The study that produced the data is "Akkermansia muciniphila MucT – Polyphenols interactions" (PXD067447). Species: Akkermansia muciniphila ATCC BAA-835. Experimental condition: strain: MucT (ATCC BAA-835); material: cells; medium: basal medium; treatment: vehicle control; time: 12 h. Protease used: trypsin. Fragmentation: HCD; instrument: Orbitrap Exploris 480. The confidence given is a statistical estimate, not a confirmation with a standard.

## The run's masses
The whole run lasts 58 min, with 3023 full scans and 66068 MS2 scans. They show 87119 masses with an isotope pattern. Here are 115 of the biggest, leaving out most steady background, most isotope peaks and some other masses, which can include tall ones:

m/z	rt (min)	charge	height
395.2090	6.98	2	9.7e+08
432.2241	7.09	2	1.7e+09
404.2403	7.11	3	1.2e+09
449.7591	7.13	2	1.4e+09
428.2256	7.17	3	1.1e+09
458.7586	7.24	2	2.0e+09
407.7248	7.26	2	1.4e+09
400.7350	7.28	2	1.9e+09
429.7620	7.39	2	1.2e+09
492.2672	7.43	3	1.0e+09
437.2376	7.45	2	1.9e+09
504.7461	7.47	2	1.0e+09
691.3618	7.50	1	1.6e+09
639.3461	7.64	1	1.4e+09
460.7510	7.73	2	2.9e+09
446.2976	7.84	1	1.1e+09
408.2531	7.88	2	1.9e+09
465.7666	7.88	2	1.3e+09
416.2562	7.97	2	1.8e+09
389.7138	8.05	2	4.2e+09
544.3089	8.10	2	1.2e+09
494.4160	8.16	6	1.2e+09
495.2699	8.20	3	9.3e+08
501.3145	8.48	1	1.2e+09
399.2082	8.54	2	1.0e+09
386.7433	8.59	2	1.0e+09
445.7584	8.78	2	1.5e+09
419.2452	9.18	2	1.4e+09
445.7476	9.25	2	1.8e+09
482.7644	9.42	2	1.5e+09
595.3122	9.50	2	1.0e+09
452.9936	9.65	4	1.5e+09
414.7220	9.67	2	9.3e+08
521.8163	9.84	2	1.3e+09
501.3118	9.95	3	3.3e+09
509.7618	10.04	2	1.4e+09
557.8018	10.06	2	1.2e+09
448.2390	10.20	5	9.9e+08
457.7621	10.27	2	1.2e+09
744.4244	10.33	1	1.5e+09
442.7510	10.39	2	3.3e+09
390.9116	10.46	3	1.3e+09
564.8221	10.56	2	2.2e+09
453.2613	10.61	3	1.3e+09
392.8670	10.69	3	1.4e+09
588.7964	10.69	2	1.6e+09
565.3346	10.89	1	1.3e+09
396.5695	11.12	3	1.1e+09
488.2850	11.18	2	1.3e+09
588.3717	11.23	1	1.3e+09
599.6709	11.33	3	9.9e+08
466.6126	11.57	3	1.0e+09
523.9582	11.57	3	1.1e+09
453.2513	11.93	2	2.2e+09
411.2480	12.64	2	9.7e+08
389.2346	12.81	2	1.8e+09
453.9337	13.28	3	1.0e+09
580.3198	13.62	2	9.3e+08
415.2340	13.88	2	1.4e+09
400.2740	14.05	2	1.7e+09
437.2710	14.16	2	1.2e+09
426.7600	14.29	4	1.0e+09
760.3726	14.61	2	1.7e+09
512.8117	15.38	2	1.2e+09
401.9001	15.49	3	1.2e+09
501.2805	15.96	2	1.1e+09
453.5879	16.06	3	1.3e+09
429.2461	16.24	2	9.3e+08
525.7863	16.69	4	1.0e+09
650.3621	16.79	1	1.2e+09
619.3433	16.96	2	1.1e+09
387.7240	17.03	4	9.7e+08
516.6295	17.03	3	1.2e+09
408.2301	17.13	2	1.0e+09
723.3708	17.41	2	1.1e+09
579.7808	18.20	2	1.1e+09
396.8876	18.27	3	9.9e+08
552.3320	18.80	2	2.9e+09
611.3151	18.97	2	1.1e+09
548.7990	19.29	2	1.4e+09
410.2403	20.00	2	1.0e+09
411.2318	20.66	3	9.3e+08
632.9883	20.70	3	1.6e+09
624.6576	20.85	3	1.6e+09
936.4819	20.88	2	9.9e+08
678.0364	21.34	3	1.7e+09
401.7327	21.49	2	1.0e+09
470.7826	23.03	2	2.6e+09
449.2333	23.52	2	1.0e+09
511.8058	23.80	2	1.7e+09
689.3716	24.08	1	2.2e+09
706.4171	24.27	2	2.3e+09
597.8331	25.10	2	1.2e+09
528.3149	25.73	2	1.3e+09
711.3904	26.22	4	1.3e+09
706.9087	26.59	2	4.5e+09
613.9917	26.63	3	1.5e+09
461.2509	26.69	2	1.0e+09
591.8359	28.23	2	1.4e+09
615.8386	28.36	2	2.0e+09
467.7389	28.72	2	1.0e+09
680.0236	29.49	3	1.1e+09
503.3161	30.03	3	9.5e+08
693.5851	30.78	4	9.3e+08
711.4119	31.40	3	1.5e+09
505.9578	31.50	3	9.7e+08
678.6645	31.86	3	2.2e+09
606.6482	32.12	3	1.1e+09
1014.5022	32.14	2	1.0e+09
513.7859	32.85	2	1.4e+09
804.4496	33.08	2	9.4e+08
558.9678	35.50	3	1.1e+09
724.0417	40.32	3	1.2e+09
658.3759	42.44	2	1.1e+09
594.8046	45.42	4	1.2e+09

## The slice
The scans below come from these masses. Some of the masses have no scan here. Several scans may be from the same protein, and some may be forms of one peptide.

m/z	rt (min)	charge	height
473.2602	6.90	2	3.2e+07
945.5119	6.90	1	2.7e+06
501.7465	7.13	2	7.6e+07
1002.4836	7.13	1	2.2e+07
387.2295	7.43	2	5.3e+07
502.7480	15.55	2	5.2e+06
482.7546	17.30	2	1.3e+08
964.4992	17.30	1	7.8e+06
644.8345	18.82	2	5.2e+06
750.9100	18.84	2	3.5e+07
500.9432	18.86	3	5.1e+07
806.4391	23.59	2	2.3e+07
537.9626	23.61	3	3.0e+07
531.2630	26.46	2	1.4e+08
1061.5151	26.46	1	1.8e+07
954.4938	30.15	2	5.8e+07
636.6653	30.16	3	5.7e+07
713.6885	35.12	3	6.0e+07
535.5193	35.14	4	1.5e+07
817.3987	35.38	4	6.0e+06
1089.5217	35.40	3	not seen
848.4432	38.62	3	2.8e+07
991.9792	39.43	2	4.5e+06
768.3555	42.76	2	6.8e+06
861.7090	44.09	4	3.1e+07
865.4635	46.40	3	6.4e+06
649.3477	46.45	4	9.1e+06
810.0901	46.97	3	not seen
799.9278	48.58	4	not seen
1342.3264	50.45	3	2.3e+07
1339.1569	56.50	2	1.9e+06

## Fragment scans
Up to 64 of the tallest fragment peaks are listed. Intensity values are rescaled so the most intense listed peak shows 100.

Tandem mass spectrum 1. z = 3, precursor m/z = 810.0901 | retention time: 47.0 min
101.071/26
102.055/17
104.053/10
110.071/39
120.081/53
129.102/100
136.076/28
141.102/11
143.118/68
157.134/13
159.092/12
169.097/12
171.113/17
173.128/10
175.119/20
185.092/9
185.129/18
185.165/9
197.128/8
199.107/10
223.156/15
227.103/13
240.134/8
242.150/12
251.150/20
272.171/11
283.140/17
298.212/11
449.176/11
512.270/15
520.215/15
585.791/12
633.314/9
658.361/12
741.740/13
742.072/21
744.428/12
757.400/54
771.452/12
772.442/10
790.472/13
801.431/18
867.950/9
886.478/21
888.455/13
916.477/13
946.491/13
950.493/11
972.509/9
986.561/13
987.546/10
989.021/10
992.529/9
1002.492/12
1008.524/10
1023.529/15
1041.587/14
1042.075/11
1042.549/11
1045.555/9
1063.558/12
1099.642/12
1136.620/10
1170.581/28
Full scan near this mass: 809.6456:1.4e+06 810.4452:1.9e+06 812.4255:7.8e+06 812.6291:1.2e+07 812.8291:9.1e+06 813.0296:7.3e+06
Fragment ions:
175.119  y1
757.400  y6
1002.492  y8
1170.581  y10
585.791  y10^2
185.129  b2
298.212  b3
157.134  a2
283.140  internal PAN
101.071  immonium Q
102.055  immonium E
104.053  immonium M
120.081  immonium F
159.092  immonium W
Ranking:
#1 ALLVGLTEQFGEPANMPEWVAR (good)
Protein: Sel1 domain protein repeat-containing protein (Amuc_1976, B2UNS3)

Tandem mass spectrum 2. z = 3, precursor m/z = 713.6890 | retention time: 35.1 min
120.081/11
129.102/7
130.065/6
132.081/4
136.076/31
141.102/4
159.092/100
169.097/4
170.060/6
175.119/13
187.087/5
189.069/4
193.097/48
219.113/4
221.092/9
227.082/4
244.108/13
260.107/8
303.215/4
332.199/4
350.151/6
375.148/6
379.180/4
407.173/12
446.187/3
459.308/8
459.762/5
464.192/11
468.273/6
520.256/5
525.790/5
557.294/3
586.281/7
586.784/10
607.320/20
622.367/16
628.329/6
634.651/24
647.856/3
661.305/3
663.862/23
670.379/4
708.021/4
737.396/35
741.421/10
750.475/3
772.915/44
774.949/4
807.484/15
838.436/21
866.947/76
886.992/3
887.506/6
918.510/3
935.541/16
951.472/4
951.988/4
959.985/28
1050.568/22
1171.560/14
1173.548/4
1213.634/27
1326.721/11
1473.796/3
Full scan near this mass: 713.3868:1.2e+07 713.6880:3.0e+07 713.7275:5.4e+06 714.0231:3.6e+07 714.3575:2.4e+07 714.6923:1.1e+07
Fragment ions:
175.119  y1
303.215  y2
459.308  y4
622.367  y5
807.484  y7
935.541  y8
468.273  y8^2
1050.568  y9
525.790  y9^2
1213.634  y10
607.320  y10^2
1326.721  y11
663.862  y11^2
1473.796  y12
737.396  y12^2
772.915  y13^2
838.436  y14^2
866.947  y15^2
959.985  y16^2
221.092  b2
407.173  b3
464.192  b4
918.510  y8-NH3
459.762  y8-NH3^2
951.472  y16-NH3^2
446.187  b4-H2O
193.097  a2
379.180  a3
189.069  internal GM
219.113  internal AF
244.108  internal WG
260.107  internal GMA
332.199  internal AFL
350.151  internal YW
375.148  internal WGM
120.081  immonium F
136.076  immonium Y
159.092  immonium W
Ranking:
#1 GYWGMAFLYDQGKYGVKR (firm)
Protein: Sel1 domain protein repeat-containing protein (Amuc_1976, B2UNS3)

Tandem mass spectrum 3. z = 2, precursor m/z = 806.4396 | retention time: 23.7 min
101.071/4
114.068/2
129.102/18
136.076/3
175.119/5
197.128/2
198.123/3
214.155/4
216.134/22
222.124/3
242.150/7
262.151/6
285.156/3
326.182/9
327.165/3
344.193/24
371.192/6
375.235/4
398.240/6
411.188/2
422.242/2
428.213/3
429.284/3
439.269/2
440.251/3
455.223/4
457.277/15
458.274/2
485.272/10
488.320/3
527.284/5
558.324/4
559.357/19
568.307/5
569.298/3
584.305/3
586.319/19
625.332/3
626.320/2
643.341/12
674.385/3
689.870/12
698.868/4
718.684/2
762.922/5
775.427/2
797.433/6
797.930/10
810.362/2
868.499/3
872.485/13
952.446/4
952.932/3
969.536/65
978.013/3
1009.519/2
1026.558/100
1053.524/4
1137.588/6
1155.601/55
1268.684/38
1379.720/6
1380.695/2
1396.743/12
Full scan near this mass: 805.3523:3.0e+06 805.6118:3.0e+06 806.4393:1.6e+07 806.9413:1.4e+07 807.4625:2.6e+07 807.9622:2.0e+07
Fragment ions:
175.119  y1
262.151  y2
375.235  y3
488.320  y4
559.357  y5
674.385  y6
775.427  y7
872.485  y8
969.536  y9
485.272  y9^2
1026.558  y10
1155.601  y11
1268.684  y12
1396.743  y13
762.922  y14^2
216.134  b2
344.193  b3
457.277  b4
586.319  b5
643.341  b6
1053.524  b10
1137.588  y11-H2O
1379.720  y13-NH3
689.870  y13-H2O^2
198.123  b2-H2O
326.182  b3-H2O
327.165  b3-NH3
439.269  b4-H2O
440.251  b4-NH3
568.307  b5-H2O
569.298  b5-NH3
625.332  b6-H2O
626.320  b6-NH3
429.284  a4
558.324  a5
797.433  prec-H2O^2
797.930  prec-NH3^2
214.155  internal QL-CO
242.150  internal QL
371.192  internal QLE
411.188  internal PPTD
428.213  internal QLEG
101.071  immonium Q
Ranking:
#1 SKQLEGPPTDALLSR (firm)
Protein: Sel1 domain protein repeat-containing protein (Amuc_1976, B2UNS3)

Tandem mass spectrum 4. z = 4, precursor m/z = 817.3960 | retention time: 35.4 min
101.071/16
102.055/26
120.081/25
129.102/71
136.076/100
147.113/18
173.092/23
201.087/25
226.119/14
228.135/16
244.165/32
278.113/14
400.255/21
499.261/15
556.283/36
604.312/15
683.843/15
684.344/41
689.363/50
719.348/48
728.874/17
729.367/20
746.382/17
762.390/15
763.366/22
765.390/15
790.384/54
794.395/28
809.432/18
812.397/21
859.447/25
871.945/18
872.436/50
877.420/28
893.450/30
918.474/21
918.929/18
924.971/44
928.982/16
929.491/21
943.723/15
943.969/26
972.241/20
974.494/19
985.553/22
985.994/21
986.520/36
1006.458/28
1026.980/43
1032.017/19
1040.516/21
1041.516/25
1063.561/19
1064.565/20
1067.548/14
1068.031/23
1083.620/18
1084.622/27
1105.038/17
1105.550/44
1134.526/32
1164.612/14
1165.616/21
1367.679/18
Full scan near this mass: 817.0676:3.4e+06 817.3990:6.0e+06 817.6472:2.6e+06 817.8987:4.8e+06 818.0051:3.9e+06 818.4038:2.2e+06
Fragment ions:
147.113  y1
689.363  y6
1063.561  y10
1164.612  y11
871.945  y16^2
499.261  b5
556.283  b6
719.348  b7
790.384  b8
877.420  b9
1006.458  b10
1134.526  b11
129.102  y1-H2O
762.390  a8
101.071  immonium Q
102.055  immonium E
120.081  immonium F
136.076  immonium Y
1064.565  y10 M+1
Ranking:
#1 RAAAEGYASEQYNLGVMYQTGFGLPKDMAK (good)
Protein: Sel1 domain protein repeat-containing protein (Amuc_1976, B2UNS3)
Probable second peptide in the scan: LLMEKQVAAVPGTAFGASGEGFLR (3+, m/z 817.11): y7 765.390, y9 893.450, y10 1040.516, b10 1083.620

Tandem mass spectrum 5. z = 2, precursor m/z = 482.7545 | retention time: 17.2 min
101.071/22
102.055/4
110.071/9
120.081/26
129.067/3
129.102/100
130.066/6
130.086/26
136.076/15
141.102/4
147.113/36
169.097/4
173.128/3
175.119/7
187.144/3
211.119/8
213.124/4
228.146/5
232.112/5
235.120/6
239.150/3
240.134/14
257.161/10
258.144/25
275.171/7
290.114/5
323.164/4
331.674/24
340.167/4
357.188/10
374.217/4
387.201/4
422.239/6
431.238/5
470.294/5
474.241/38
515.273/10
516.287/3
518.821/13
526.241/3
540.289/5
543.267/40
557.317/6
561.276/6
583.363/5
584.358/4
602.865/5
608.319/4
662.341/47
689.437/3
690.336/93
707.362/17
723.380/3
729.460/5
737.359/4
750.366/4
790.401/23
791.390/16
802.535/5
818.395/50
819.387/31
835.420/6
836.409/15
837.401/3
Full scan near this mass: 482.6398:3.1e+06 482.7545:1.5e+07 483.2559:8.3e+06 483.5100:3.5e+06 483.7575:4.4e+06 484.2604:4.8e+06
Fragment ions:
147.113  y1
275.171  y2
422.239  y3
608.319  y4
737.359  y5
228.146  b2
357.188  b3
543.267  b4
690.336  b5
818.395  b6
129.102  y1-H2O
130.086  y1-NH3
257.161  y2-H2O
258.144  y2-NH3
211.119  b2-NH3
526.241  b4-NH3
515.273  a4
662.341  a5
790.401  a6
474.241  prec-NH3^2
101.071  immonium Q
102.055  immonium E
120.081  immonium F
Ranking:
#1 AREWFQK (firm)
Protein: Sel1 domain protein repeat-containing protein (Amuc_1976, B2UNS3)

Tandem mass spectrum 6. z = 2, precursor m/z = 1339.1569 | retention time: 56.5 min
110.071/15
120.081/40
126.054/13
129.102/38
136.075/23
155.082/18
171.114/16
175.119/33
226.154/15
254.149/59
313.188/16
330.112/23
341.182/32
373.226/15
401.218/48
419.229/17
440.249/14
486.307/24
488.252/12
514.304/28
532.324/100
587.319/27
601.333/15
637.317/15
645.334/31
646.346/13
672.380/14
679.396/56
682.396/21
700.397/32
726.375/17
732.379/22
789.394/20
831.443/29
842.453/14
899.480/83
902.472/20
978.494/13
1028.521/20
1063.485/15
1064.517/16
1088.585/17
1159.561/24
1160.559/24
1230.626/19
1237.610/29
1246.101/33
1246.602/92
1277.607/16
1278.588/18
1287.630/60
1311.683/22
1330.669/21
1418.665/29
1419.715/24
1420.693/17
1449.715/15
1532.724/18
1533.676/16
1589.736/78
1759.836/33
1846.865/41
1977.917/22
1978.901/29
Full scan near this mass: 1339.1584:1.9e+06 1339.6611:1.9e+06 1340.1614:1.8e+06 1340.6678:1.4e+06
Fragment ions:
175.119  y1
532.324  y4
679.396  y5
842.453  y6
899.480  y7
1028.521  y8
1159.561  y9
1287.630  y11
1418.665  y12
1532.724  y13
1589.736  y14
1759.836  y16
1846.865  y17
1977.917  y18
1246.101  y23^2
341.182  b4
440.249  b5
587.319  b6
700.397  b7
831.443  b8
1088.585  b11
1160.559  y21-NH3^2
682.396  b7-H2O
313.188  a4
155.082  internal PG
171.114  internal GL
254.149  internal PGV
401.218  internal PGVF
514.304  internal PGVFL
120.081  immonium F
136.075  immonium Y
1246.602  y23^2 M+1
Ranking:
#1 VSPGVFLMSGLGNMGAMEGYFPLFR (firm)
Protein: Sel1 domain protein repeat-containing protein (Amuc_1976, B2UNS3)

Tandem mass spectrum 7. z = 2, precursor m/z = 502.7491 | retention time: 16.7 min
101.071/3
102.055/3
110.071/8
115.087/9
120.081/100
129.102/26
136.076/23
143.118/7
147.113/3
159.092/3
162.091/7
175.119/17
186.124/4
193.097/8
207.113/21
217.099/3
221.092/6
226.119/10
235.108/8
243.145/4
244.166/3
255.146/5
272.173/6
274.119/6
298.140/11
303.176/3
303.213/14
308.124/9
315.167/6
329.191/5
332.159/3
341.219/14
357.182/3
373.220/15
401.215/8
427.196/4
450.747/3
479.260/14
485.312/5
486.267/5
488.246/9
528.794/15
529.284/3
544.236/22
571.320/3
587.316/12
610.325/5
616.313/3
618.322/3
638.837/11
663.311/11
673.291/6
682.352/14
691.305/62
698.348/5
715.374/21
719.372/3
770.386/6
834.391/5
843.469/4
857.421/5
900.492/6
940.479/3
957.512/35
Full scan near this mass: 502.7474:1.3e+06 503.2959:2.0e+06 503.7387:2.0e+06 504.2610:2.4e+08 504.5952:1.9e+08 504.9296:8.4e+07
Fragment ions:
147.113  y1
244.166  y2
341.219  y3
529.284  y5
616.313  y6
357.182  y7^2
770.386  y8
857.421  y9
235.108  b2
129.102  y1-H2O
217.099  b2-H2O
274.119  b3-H2O
207.113  a2
120.081  immonium F
Ranking:
#1 FSGPSGMPPK (firm)
Protein: Sel1 domain protein repeat-containing protein (Amuc_1976, B2UNS3)

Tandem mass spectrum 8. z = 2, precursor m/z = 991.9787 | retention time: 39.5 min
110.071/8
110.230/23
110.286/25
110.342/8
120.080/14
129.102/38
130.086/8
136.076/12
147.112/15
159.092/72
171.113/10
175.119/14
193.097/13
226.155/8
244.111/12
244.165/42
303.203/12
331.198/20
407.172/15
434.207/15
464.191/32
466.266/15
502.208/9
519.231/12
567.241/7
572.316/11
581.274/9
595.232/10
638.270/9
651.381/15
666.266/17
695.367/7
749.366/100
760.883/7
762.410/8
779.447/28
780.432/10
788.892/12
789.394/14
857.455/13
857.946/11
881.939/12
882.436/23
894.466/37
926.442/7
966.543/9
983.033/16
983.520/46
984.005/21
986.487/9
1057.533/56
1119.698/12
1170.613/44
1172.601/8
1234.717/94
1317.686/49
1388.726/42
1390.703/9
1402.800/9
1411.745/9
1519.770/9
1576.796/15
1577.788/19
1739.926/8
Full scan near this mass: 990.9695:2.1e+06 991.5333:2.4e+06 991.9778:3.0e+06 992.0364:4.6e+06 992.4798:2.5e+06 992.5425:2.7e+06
Relative to scan 2, this peptide measures about 156.10 Da lighter. The peaks in common include that scan's b3 and b4. Moved by the same mass: scan 2's y2 to 147.112 (y1 here), y4 to 303.203 (y3 here), y5 to 466.266 (y4 here), y7 to 651.381 (y6 here), y8 to 779.447 (y7 here).
Fragment ions:
147.112  y1
303.203  y3
466.266  y4
651.381  y6
779.447  y7
894.466  y8
1057.533  y9
1170.613  y10
1317.686  y11
1388.726  y12
1519.770  y13
1576.796  y14
788.892  y14^2
881.939  y15^2
407.172  b3
464.191  b4
595.232  b5
666.266  b6
129.102  y1-H2O
130.086  y1-NH3
762.410  y7-NH3
193.097  a2
567.241  a5
120.080  immonium F
136.076  immonium Y
159.092  immonium W
789.394  y14^2 M+1
882.436  y15^2 M+1
1577.788  y14 M+1
Ranking:
#1 GYWGMAFLYDQGKYGVK (firm)
Protein: Sel1 domain protein repeat-containing protein (Amuc_1976, B2UNS3)
Probable second peptide in the scan: VAVPLRELLQDPAFCSPK (2+, m/z 992.04): b2 171.113, y2 244.165, y3 331.198, y4 434.207, y5 581.274, y7 749.366, b11 1234.717, b13 1402.800, b16 1739.926

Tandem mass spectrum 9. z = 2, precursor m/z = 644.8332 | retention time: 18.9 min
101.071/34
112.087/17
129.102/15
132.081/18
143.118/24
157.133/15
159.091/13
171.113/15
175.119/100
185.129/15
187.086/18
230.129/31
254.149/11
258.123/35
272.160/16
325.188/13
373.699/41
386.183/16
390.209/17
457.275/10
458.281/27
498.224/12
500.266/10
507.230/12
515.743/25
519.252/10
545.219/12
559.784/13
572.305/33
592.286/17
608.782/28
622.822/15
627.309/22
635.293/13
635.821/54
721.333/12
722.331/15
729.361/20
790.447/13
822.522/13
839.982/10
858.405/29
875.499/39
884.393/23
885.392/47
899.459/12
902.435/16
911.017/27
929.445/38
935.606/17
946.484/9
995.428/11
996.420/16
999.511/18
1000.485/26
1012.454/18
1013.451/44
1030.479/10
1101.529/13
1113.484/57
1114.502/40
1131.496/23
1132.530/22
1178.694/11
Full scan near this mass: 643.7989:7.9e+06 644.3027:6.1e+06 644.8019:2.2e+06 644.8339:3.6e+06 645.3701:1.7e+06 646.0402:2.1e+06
Fragment ions:
175.119  y1
390.209  y3
519.252  y4
373.699  y6^2
559.784  y10^2
171.113  b2
272.160  b3
899.459  b9
729.361  y6-NH3
858.405  y7-NH3
929.445  y8-NH3
1000.485  y9-NH3
1101.529  y10-NH3
254.149  b3-H2O
325.188  b4-H2O
143.118  a2
101.071  immonium Q
112.087  immonium R-NH3
Ranking:
#1 GLTAAEAREQSR (firm)
Protein: Sel1 domain protein repeat-containing protein (Amuc_1976, B2UNS3)

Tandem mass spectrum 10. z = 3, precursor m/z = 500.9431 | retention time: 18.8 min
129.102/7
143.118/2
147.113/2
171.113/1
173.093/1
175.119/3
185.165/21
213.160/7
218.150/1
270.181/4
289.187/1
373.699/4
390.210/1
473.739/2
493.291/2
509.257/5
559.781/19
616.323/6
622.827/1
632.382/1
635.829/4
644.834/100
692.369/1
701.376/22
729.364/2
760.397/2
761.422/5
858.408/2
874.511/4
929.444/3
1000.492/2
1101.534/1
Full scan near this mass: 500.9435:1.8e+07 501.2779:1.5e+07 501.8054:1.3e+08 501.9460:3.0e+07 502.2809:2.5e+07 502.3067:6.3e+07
Compared with scan 9, the neutral mass is about 212.16 Da heavier. The peaks in common include that scan's y1, y3, y6^2 and y10^2.
Fragment ions:
175.119  y1
390.210  y3
373.699  y6^2
473.739  y8^2
509.257  y9^2
559.781  y10^2
616.323  y11^2
644.834  y12^2
701.376  y13^2
213.160  b2
270.181  b3
729.364  y6-NH3
858.408  y7-NH3
929.444  y8-NH3
1101.534  y10-NH3
635.829  y12-H2O^2
692.369  y13-H2O^2
185.165  a2
143.118  internal LG-CO
171.113  internal LG
173.093  internal TA
Ranking:
#1 VLGLTAAEAREQSR (firm)
Protein: Sel1 domain protein repeat-containing protein (Amuc_1976, B2UNS3)
Probable second peptide in the scan: KLEVMIAAK (2+, m/z 501.81): y1 147.113, y2 218.150, y3 289.187, y6 632.382, y7 761.422, y8 874.511

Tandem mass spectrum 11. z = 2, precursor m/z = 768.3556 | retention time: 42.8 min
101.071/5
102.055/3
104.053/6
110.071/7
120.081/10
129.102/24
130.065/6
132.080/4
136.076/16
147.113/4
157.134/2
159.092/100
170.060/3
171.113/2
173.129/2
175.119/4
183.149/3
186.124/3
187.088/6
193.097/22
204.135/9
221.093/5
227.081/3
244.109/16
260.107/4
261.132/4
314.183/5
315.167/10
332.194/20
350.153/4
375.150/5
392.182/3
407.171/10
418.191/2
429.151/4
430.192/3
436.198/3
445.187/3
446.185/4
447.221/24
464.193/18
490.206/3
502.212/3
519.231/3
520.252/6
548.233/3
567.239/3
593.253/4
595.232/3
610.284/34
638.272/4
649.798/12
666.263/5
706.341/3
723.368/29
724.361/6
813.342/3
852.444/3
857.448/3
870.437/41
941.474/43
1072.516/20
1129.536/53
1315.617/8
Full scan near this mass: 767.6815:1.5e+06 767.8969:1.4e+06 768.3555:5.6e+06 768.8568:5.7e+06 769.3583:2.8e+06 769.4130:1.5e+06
Compared with scan 8, this peptide measures about 447.25 Da lighter. The peaks in common include scan 8's b3, b4, b5 and y1. Moved by the same mass: that scan's y6 to 204.135 (y2 here), y7 to 332.194 (y3 here), y8 to 447.221 (y4 here), y9 to 610.284 (y5 here), y10 to 723.368 (y6 here).
Fragment ions:
147.113  y1
204.135  y2
332.194  y3
447.221  y4
610.284  y5
723.368  y6
870.437  y7
941.474  y8
1072.516  y9
1129.536  y10
1315.617  y11
221.093  b2
407.171  b3
464.193  b4
595.232  b5
813.342  b7
129.102  y1-H2O
186.124  y2-H2O
314.183  y3-H2O
315.167  y3-NH3
430.192  y4-NH3
593.253  y5-NH3
706.341  y6-NH3
649.798  y11-NH3^2
446.185  b4-H2O
193.097  a2
436.198  a4
567.239  a5
244.109  internal WG
260.107  internal GMA
350.153  internal YW
375.150  internal WGM
392.182  internal LYD
101.071  immonium Q
104.053  immonium M
120.081  immonium F
136.076  immonium Y
159.092  immonium W
Ranking:
#1 GYWGMAFLYDQGK (firm)
Protein: Sel1 domain protein repeat-containing protein (Amuc_1976, B2UNS3)

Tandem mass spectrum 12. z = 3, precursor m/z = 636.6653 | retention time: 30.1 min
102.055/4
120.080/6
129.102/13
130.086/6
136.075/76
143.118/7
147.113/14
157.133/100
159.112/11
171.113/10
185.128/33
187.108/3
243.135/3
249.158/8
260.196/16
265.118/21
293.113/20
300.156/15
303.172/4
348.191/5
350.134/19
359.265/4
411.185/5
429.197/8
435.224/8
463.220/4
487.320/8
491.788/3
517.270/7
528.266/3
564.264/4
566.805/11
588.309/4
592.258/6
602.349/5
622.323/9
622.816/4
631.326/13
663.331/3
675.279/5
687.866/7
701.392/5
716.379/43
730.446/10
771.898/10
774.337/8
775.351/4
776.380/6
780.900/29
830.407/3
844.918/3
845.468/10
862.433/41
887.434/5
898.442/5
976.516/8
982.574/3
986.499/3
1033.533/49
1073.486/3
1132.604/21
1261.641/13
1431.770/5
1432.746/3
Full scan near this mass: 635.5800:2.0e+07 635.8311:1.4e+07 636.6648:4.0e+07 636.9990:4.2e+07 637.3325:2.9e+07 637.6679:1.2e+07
Fragment ions:
147.113  y1
260.196  y2
359.265  y3
487.320  y4
602.349  y5
730.446  y6
845.468  y7
976.516  y8
1033.533  y9
517.270  y9^2
1132.604  y10
566.805  y10^2
1261.641  y11
631.326  y11^2
687.866  y12^2
716.379  y13^2
780.900  y14^2
862.433  y15^2
185.128  b2
348.191  b3
776.380  b7
129.102  y1-H2O
130.086  y1-NH3
622.323  y11-H2O^2
622.816  y11-NH3^2
771.898  y14-H2O^2
157.133  a2
143.118  internal GL-CO
171.113  internal GL
243.135  internal LE
265.118  internal YE-CO
293.113  internal YE
300.156  internal EGL
350.134  internal YEG
429.197  internal EGLE
463.220  internal LYEG
102.055  immonium E
136.075  immonium Y
Ranking:
#1 ALYEGLEVGMDKDQVLK (firm)
Protein: Sel1 domain protein repeat-containing protein (Amuc_1976, B2UNS3)

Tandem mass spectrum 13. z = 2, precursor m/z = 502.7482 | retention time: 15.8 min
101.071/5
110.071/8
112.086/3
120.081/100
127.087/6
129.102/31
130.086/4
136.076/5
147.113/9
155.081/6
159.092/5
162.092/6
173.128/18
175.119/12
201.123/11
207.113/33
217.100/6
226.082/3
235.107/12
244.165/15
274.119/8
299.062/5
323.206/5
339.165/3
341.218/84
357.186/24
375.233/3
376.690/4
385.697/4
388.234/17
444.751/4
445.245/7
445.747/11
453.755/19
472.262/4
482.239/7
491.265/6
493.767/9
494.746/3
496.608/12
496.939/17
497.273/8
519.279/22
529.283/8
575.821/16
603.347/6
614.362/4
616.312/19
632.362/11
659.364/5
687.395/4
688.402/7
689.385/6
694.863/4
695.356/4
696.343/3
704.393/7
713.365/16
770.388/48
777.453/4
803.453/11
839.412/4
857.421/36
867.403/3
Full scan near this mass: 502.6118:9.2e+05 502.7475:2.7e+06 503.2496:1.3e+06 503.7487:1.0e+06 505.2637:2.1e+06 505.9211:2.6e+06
The same precursor as scan 7. Recurring here: that scan's y1, y2, y3, y5, y6, y7^2, y8 and y9.
Fragment ions:
147.113  y1
244.165  y2
341.218  y3
472.262  y4
529.283  y5
616.312  y6
713.365  y7
357.186  y7^2
770.388  y8
385.697  y8^2
857.421  y9
235.107  b2
129.102  y1-H2O
130.086  y1-NH3
323.206  y3-H2O
695.356  y7-H2O
696.343  y7-NH3
376.690  y8-H2O^2
839.412  y9-H2O
217.100  b2-H2O
274.119  b3-H2O
207.113  a2
127.087  internal GP-CO
155.081  internal GP
120.081  immonium F
Ranking:
#1 FSGPSGMPPK (firm)
Protein: Sel1 domain protein repeat-containing protein (Amuc_1976, B2UNS3)

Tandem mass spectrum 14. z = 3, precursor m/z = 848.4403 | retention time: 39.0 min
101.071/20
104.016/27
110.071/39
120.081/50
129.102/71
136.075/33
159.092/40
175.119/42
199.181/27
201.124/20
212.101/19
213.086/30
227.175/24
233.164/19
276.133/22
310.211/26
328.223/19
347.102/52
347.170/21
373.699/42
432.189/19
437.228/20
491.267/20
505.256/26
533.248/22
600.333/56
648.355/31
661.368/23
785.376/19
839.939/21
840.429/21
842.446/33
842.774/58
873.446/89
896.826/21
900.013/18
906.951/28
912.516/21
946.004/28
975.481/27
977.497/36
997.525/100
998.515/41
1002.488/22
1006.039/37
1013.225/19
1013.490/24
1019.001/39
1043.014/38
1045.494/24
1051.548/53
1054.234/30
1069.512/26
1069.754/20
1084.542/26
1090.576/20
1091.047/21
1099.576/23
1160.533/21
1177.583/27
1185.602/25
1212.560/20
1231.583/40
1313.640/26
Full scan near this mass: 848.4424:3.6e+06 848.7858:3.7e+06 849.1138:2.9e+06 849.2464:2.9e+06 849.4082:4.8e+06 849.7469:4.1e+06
Fragment ions:
175.119  y1
373.699  y6^2
900.013  y17^2
1006.039  y19^2
276.133  b3
347.170  b4
533.248  b5
997.525  y19-NH3^2
1090.576  y20-NH3^2
505.256  a5
842.446  prec-H2O^3
842.774  prec-NH3^3
101.071  immonium Q
120.081  immonium F
159.092  immonium W
Ranking:
#1 FGAAWPDAARVLGLTAAEAREQSR (good)
Protein: Sel1 domain protein repeat-containing protein (Amuc_1976, B2UNS3)

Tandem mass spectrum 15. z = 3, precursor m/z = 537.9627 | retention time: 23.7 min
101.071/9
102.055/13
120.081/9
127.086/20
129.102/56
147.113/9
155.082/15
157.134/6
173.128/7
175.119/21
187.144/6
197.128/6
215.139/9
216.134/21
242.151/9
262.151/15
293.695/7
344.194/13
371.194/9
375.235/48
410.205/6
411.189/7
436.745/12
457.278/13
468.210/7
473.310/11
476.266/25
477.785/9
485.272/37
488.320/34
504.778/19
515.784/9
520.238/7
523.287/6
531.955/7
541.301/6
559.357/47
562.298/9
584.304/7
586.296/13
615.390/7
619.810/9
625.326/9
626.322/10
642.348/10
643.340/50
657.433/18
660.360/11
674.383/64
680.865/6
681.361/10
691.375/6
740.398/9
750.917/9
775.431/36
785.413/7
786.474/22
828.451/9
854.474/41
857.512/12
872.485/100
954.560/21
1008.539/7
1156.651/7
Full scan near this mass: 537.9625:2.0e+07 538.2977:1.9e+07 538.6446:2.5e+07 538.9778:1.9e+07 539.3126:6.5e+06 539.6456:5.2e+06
Same neutral mass as scan 3, at another charge and at about the same time. Recurring here: scan 3's y2, y3, y4, y5, y6, y7, y8 and y9^2.
Fragment ions:
175.119  y1
262.151  y2
375.235  y3
488.320  y4
559.357  y5
674.383  y6
775.431  y7
872.485  y8
436.745  y8^2
485.272  y9^2
216.134  b2
344.194  b3
457.278  b4
643.340  b6
740.398  b7
854.474  y8-H2O
476.266  y9-H2O^2
1008.539  y10-H2O
504.778  y10-H2O^2
625.326  b6-H2O
531.955  prec-H2O^3
127.086  internal GP-CO
155.082  internal GP
242.151  internal QL
371.194  internal QLE
411.189  internal PPTD
101.071  immonium Q
102.055  immonium E
Ranking:
#1 SKQLEGPPTDALLSR (firm)
Protein: Sel1 domain protein repeat-containing protein (Amuc_1976, B2UNS3)

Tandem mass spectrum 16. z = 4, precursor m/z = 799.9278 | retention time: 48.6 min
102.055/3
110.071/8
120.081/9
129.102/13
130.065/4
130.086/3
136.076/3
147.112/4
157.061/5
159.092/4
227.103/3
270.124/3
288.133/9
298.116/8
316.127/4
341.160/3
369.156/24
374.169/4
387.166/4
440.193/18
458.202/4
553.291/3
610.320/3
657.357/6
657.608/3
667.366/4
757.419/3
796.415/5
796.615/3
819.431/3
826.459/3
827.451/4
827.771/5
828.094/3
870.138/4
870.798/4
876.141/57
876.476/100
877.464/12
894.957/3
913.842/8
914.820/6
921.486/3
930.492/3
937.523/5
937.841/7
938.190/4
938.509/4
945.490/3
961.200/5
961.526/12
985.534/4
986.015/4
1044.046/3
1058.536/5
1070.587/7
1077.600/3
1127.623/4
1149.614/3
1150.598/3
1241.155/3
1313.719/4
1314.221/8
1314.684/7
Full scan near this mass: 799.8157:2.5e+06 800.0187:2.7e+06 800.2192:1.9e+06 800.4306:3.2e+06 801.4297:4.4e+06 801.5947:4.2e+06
Fragment ions:
147.112  y1
1149.614  y11
921.486  y17^2
985.534  y18^2
657.357  y18^3
1070.587  y20^2
1313.719  y24^2
876.141  y24^3
913.842  y25^3
937.523  y26^3
961.200  y27^3
316.127  b2
387.166  b3
458.202  b4
129.102  y1-H2O
130.086  y1-NH3
298.116  b2-H2O
369.156  b3-H2O
440.193  b4-H2O
553.291  b5-H2O
102.055  a1
288.133  a2
227.103  internal PE
110.071  immonium H
120.081  immonium F
159.092  immonium W
876.476  y24^3 M+1
961.526  y27^3 M+1
1314.221  y24^2 M+1
Ranking:
#1 EWAAIPEFLGLKEAELHISDAVRAMGSKK (good)
Protein: Sel1 domain protein repeat-containing protein (Amuc_1976, B2UNS3)

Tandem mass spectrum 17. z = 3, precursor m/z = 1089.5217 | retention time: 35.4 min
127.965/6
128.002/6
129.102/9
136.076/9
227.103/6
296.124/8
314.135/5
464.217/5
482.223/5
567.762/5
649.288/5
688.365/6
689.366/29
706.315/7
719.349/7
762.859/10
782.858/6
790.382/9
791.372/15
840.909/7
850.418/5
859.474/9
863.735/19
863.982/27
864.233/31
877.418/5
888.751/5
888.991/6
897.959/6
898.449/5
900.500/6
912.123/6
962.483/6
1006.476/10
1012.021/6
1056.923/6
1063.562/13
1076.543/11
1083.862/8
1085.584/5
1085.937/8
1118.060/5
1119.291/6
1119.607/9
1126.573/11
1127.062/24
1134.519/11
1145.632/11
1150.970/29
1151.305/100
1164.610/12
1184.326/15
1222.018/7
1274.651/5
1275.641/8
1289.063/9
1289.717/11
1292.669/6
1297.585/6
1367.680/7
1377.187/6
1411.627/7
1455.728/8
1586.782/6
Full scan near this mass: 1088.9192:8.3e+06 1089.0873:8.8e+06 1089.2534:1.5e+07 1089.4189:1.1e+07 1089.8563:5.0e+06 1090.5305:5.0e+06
Same neutral mass as scan 4, in a different charge state and at about the same time. The peaks in common include that scan's b7, b8, b9, b11, y6, y10 and y11.
Fragment ions:
464.217  y4
689.366  y6
859.474  y8
1063.562  y10
1164.610  y11
1292.669  y12
1455.728  y13
1586.782  y14
719.349  b7
790.382  b8
877.418  b9
1134.519  b11
567.762  b11^2
1297.585  b12
649.288  b12^2
1411.627  b13
706.315  b13^2
762.859  b14^2
791.372  b15^2
840.909  b16^2
129.102  y1-H2O
1274.651  y12-H2O
1275.641  y12-NH3
782.858  b15-NH3^2
1083.862  prec-NH3^3
136.076  immonium Y
Ranking:
#1 RAAAEGYASEQYNLGVMYQTGFGLPKDMAK (good)
Protein: Sel1 domain protein repeat-containing protein (Amuc_1976, B2UNS3)

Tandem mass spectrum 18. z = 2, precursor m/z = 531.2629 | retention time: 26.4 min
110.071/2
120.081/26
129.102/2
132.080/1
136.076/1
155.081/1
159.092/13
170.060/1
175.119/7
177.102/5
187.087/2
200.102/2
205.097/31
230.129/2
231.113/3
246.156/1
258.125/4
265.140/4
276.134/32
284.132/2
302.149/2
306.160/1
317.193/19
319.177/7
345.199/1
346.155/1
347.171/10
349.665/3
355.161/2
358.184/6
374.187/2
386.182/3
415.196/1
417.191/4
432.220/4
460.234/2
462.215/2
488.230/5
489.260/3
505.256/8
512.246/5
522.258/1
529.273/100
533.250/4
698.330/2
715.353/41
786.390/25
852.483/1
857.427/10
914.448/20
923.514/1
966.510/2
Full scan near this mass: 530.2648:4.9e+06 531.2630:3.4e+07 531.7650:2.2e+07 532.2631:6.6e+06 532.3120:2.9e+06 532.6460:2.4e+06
Relative to scan 14, this peptide measures about 1481.79 Da lighter. Recurring here: that scan's b3, b4, b5 and y1. Shifted by that mass, divided by the ion's charge: that scan's y19^2 to 265.140 (y5^2 here).
Fragment ions:
175.119  y1
246.156  y2
317.193  y3
432.220  y4
529.273  y5
265.140  y5^2
715.353  y6
358.184  y6^2
786.390  y7
857.427  y8
914.448  y9
205.097  b2
276.134  b3
347.171  b4
533.250  b5
415.196  y4-NH3
512.246  y5-NH3
698.330  y6-NH3
349.665  y6-NH3^2
187.087  b2-H2O
258.125  b3-H2O
177.102  a2
319.177  a4
505.256  a5
522.258  prec-H2O^2
200.102  internal GAA
355.161  internal PDAA
386.182  internal GAAW
120.081  immonium F
159.092  immonium W
Ranking:
#1 FGAAWPDAAR (firm)
Protein: Sel1 domain protein repeat-containing protein (Amuc_1976, B2UNS3)

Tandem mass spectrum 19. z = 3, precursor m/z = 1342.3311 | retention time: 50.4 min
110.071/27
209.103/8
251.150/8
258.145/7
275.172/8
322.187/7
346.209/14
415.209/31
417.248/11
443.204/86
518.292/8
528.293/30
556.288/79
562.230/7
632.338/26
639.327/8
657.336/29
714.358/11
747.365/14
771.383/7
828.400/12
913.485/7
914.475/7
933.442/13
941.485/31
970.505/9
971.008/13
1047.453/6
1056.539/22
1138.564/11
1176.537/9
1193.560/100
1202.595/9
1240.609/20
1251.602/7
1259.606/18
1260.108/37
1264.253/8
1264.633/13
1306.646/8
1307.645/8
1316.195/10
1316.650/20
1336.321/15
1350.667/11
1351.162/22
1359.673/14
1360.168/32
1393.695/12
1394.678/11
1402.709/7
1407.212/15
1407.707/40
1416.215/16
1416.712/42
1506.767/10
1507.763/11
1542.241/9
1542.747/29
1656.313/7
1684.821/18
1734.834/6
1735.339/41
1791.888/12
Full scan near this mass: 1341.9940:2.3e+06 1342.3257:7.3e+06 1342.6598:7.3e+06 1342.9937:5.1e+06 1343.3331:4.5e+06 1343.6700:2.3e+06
Fragment ions: -
Ranking: unidentified
Part of the spectrum fits: AYAHITGGGLPENLERFLGDYGADLSIPYWDNTAAQK (3+, m/z 1341.99): y2 275.172, y3 346.209, y4 417.248, b4 443.204, y5 518.292, b5 556.288, y6 632.338, b6 657.336, b7 714.358, y7 747.365, b8 771.383, b9 828.400, y8 933.442, b10 941.485, y10 1193.560, y11 1306.646, y13 1506.767

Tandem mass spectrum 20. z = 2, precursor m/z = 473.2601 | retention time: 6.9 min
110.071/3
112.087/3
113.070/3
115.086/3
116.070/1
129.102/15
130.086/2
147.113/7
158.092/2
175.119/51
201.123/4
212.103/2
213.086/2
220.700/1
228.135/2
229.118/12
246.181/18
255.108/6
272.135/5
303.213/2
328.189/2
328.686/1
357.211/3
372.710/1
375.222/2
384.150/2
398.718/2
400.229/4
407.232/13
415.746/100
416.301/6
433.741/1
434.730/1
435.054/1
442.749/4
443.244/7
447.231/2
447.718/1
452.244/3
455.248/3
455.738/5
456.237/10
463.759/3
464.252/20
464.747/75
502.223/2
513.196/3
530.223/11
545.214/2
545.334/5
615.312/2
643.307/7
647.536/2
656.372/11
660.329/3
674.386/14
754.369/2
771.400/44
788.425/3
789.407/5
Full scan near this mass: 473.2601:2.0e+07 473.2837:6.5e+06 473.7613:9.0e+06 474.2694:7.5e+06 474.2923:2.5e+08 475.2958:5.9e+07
Fragment ions:
175.119  y1
303.213  y2
416.301  y3
545.334  y4
674.386  y5
415.746  y6^2
272.135  b2
530.223  b4
643.307  b5
771.400  b6
158.092  y1-NH3
656.372  y5-H2O
328.686  y5-H2O^2
407.232  y6-NH3^2
255.108  b2-NH3
384.150  b3-NH3
513.196  b4-NH3
754.369  b6-NH3
502.223  a4
615.312  a5
464.252  prec-H2O^2
464.747  prec-NH3^2
112.087  immonium R-NH3
Ranking:
#1 DREELKR (firm)
Protein: Sel1 domain protein repeat-containing protein (Amuc_1976, B2UNS3)

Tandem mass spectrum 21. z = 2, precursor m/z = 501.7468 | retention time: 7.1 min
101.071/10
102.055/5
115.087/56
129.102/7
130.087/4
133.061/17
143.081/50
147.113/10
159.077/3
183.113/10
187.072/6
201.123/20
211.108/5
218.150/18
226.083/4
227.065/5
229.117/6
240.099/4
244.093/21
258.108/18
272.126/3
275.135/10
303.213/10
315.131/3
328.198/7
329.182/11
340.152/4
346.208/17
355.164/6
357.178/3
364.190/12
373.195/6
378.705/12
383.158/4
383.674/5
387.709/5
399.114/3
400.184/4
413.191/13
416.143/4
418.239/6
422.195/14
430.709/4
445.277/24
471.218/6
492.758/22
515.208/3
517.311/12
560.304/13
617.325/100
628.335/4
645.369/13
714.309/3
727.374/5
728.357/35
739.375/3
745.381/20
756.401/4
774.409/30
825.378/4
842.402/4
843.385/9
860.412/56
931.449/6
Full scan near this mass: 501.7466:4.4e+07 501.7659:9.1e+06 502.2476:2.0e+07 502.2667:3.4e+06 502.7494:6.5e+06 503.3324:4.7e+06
Fragment ions:
147.113  y1
218.150  y2
346.208  y3
445.277  y4
560.304  y5
617.325  y6
745.381  y7
373.195  y7^2
860.412  y8
430.709  y8^2
931.449  y9
143.081  b2
258.108  b3
129.102  y1-H2O
130.087  y1-NH3
201.123  y2-NH3
328.198  y3-H2O
329.182  y3-NH3
727.374  y7-H2O
728.357  y7-NH3
364.190  y7-H2O^2
842.402  y8-H2O
843.385  y8-NH3
422.195  y8-NH3^2
240.099  b3-H2O
115.087  a2
159.077  internal AD-CO
187.072  internal AD
244.093  internal DQ
272.126  internal GDV
315.131  internal ADQ
400.184  internal QGDV
416.143  internal DQGD
101.071  immonium Q
Ranking:
#1 AADQGDVQAK (firm)
Protein: Sel1 domain protein repeat-containing protein (Amuc_1976, B2UNS3)

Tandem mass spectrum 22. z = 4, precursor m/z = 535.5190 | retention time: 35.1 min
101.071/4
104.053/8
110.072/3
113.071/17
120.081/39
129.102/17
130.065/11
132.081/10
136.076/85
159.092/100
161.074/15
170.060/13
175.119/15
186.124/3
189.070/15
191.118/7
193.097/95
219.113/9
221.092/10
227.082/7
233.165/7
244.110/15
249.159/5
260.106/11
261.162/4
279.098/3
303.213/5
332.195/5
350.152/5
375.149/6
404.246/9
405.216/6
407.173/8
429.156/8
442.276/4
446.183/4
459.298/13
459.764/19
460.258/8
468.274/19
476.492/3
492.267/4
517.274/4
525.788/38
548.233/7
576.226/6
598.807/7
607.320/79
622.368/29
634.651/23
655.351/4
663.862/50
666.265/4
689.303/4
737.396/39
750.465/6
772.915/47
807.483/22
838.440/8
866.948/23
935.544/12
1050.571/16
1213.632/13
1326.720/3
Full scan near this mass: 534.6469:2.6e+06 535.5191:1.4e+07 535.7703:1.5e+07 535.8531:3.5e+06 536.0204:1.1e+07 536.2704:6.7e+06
The same neutral mass as scan 2, at another charge and at about the same time. Recurring here: that scan's y10, y10^2, y11, y11^2, y12^2, y13^2, y14^2 and y15^2.
Fragment ions:
175.119  y1
303.213  y2
622.368  y5
750.465  y6
807.483  y7
404.246  y7^2
935.544  y8
468.274  y8^2
1050.571  y9
525.788  y9^2
1213.632  y10
607.320  y10^2
405.216  y10^3
1326.720  y11
663.862  y11^2
737.396  y12^2
772.915  y13^2
838.440  y14^2
866.948  y15^2
221.092  b2
407.173  b3
666.265  b6
442.276  y4-NH3
459.764  y8-NH3^2
517.274  y9-NH3^2
598.807  y10-NH3^2
655.351  y11-NH3^2
446.183  b4-H2O
193.097  a2
161.074  internal GM-CO
186.124  internal GK
189.070  internal GM
191.118  internal AF-CO
219.113  internal AF
233.165  internal FL-CO
244.110  internal WG
260.106  internal GMA
261.162  internal FL
279.098  internal YD
332.195  internal AFL
350.152  internal YW
375.149  internal WGM
101.071  immonium Q
104.053  immonium M
120.081  immonium F
136.076  immonium Y
159.092  immonium W
Ranking:
#1 GYWGMAFLYDQGKYGVKR (firm)
Protein: Sel1 domain protein repeat-containing protein (Amuc_1976, B2UNS3)

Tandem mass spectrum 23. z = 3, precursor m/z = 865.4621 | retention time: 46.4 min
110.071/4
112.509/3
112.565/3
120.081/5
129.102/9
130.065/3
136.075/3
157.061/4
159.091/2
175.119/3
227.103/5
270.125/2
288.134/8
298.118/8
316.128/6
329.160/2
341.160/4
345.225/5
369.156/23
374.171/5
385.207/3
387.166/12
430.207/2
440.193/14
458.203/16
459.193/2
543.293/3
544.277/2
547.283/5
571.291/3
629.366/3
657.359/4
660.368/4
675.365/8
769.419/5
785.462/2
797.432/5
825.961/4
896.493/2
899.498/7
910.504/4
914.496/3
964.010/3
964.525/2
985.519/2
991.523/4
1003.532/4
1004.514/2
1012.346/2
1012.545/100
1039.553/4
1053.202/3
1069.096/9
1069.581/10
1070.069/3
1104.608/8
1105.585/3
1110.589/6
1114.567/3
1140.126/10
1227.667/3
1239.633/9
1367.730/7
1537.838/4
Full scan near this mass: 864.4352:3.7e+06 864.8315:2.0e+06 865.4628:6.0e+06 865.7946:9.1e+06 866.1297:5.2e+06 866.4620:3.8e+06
Relative to scan 16, this peptide measures about 602.32 Da lighter. The peaks in common include that scan's b2, b3 and b4. Moved by the same mass, divided by the ion's charge: that scan's y11 to 547.283 (y5 here), y20^2 to 769.419 (y14^2 here), y24^2 to 1012.545 (y18^2 here).
Fragment ions:
175.119  y1
345.225  y3
547.283  y5
660.368  y6
797.432  y7
910.504  y8
1039.553  y9
1110.589  y10
1239.633  y11
1367.730  y12
1537.838  y14
769.419  y14^2
825.961  y15^2
899.498  y16^2
964.010  y17^2
1012.545  y18^2
1069.096  y19^2
1104.608  y20^2
1140.126  y21^2
316.128  b2
387.166  b3
458.203  b4
571.291  b5
1114.567  b10
675.365  y12-H2O^2
1003.532  y18-H2O^2
298.118  b2-H2O
369.156  b3-H2O
440.193  b4-H2O
288.134  a2
430.207  a4
543.293  a5
227.103  internal PE
329.160  internal WAA
374.171  internal PEF
544.277  internal PEFLG
657.359  internal PEFLGL
110.071  immonium H
120.081  immonium F
159.091  immonium W
Ranking:
#1 EWAAIPEFLGLKEAELHISDAVR (firm)
Protein: Sel1 domain protein repeat-containing protein (Amuc_1976, B2UNS3)

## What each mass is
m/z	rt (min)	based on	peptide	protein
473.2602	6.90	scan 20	DREELKR	Sel1 domain protein repeat-containing protein (B2UNS3)
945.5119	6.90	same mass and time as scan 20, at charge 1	DREELKR	Sel1 domain protein repeat-containing protein (B2UNS3)
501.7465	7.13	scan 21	AADQGDVQAK	Sel1 domain protein repeat-containing protein (B2UNS3)
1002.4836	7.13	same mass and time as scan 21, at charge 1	AADQGDVQAK	Sel1 domain protein repeat-containing protein (B2UNS3)
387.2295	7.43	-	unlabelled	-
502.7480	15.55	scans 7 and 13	FSGPSGMPPK	Sel1 domain protein repeat-containing protein (B2UNS3)
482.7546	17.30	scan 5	AREWFQK	Sel1 domain protein repeat-containing protein (B2UNS3)
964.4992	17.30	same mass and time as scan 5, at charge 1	AREWFQK	Sel1 domain protein repeat-containing protein (B2UNS3)
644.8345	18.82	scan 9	GLTAAEAREQSR	Sel1 domain protein repeat-containing protein (B2UNS3)
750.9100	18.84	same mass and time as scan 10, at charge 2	VLGLTAAEAREQSR	Sel1 domain protein repeat-containing protein (B2UNS3)
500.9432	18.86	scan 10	VLGLTAAEAREQSR	Sel1 domain protein repeat-containing protein (B2UNS3)
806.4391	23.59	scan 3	SKQLEGPPTDALLSR	Sel1 domain protein repeat-containing protein (B2UNS3)
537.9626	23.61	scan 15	SKQLEGPPTDALLSR	Sel1 domain protein repeat-containing protein (B2UNS3)
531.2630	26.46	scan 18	FGAAWPDAAR	Sel1 domain protein repeat-containing protein (B2UNS3)
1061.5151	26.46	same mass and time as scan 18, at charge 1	FGAAWPDAAR	Sel1 domain protein repeat-containing protein (B2UNS3)
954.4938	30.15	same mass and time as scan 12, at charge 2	ALYEGLEVGMDKDQVLK	Sel1 domain protein repeat-containing protein (B2UNS3)
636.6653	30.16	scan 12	ALYEGLEVGMDKDQVLK	Sel1 domain protein repeat-containing protein (B2UNS3)
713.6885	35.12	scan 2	GYWGMAFLYDQGKYGVKR	Sel1 domain protein repeat-containing protein (B2UNS3)
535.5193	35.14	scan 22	GYWGMAFLYDQGKYGVKR	Sel1 domain protein repeat-containing protein (B2UNS3)
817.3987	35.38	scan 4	RAAAEGYASEQYNLGVMYQTGFGLPKDMAK	Sel1 domain protein repeat-containing protein (B2UNS3)
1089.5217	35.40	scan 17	RAAAEGYASEQYNLGVMYQTGFGLPKDMAK	Sel1 domain protein repeat-containing protein (B2UNS3)
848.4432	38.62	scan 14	FGAAWPDAARVLGLTAAEAREQSR	Sel1 domain protein repeat-containing protein (B2UNS3)
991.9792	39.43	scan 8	GYWGMAFLYDQGKYGVK	Sel1 domain protein repeat-containing protein (B2UNS3)
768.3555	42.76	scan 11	GYWGMAFLYDQGK	Sel1 domain protein repeat-containing protein (B2UNS3)
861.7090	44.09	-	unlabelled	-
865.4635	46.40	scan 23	EWAAIPEFLGLKEAELHISDAVR	Sel1 domain protein repeat-containing protein (B2UNS3)
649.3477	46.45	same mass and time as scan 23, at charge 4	EWAAIPEFLGLKEAELHISDAVR	Sel1 domain protein repeat-containing protein (B2UNS3)
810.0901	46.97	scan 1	ALLVGLTEQFGEPANMPEWVAR	Sel1 domain protein repeat-containing protein (B2UNS3)
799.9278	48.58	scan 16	EWAAIPEFLGLKEAELHISDAVRAMGSKK	Sel1 domain protein repeat-containing protein (B2UNS3)
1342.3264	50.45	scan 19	unlabelled	-
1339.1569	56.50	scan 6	VSPGVFLMSGLGNMGAMEGYFPLFR	Sel1 domain protein repeat-containing protein (B2UNS3)

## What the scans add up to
- Scans 1, 2, 3, 4, 5, 6, 7, 8, 9, 10, 11, 12, 13, 14, 15, 16, 17, 18, 20, 21, 22 and 23: 18 peptides of Sel1 domain protein repeat-containing protein (Amuc_1976, B2UNS3). These scans cover residues 21-37, 42-56, 112-133, 149-183, 187-222, 241-258, 282-305 and 309-355 of its 362 residues.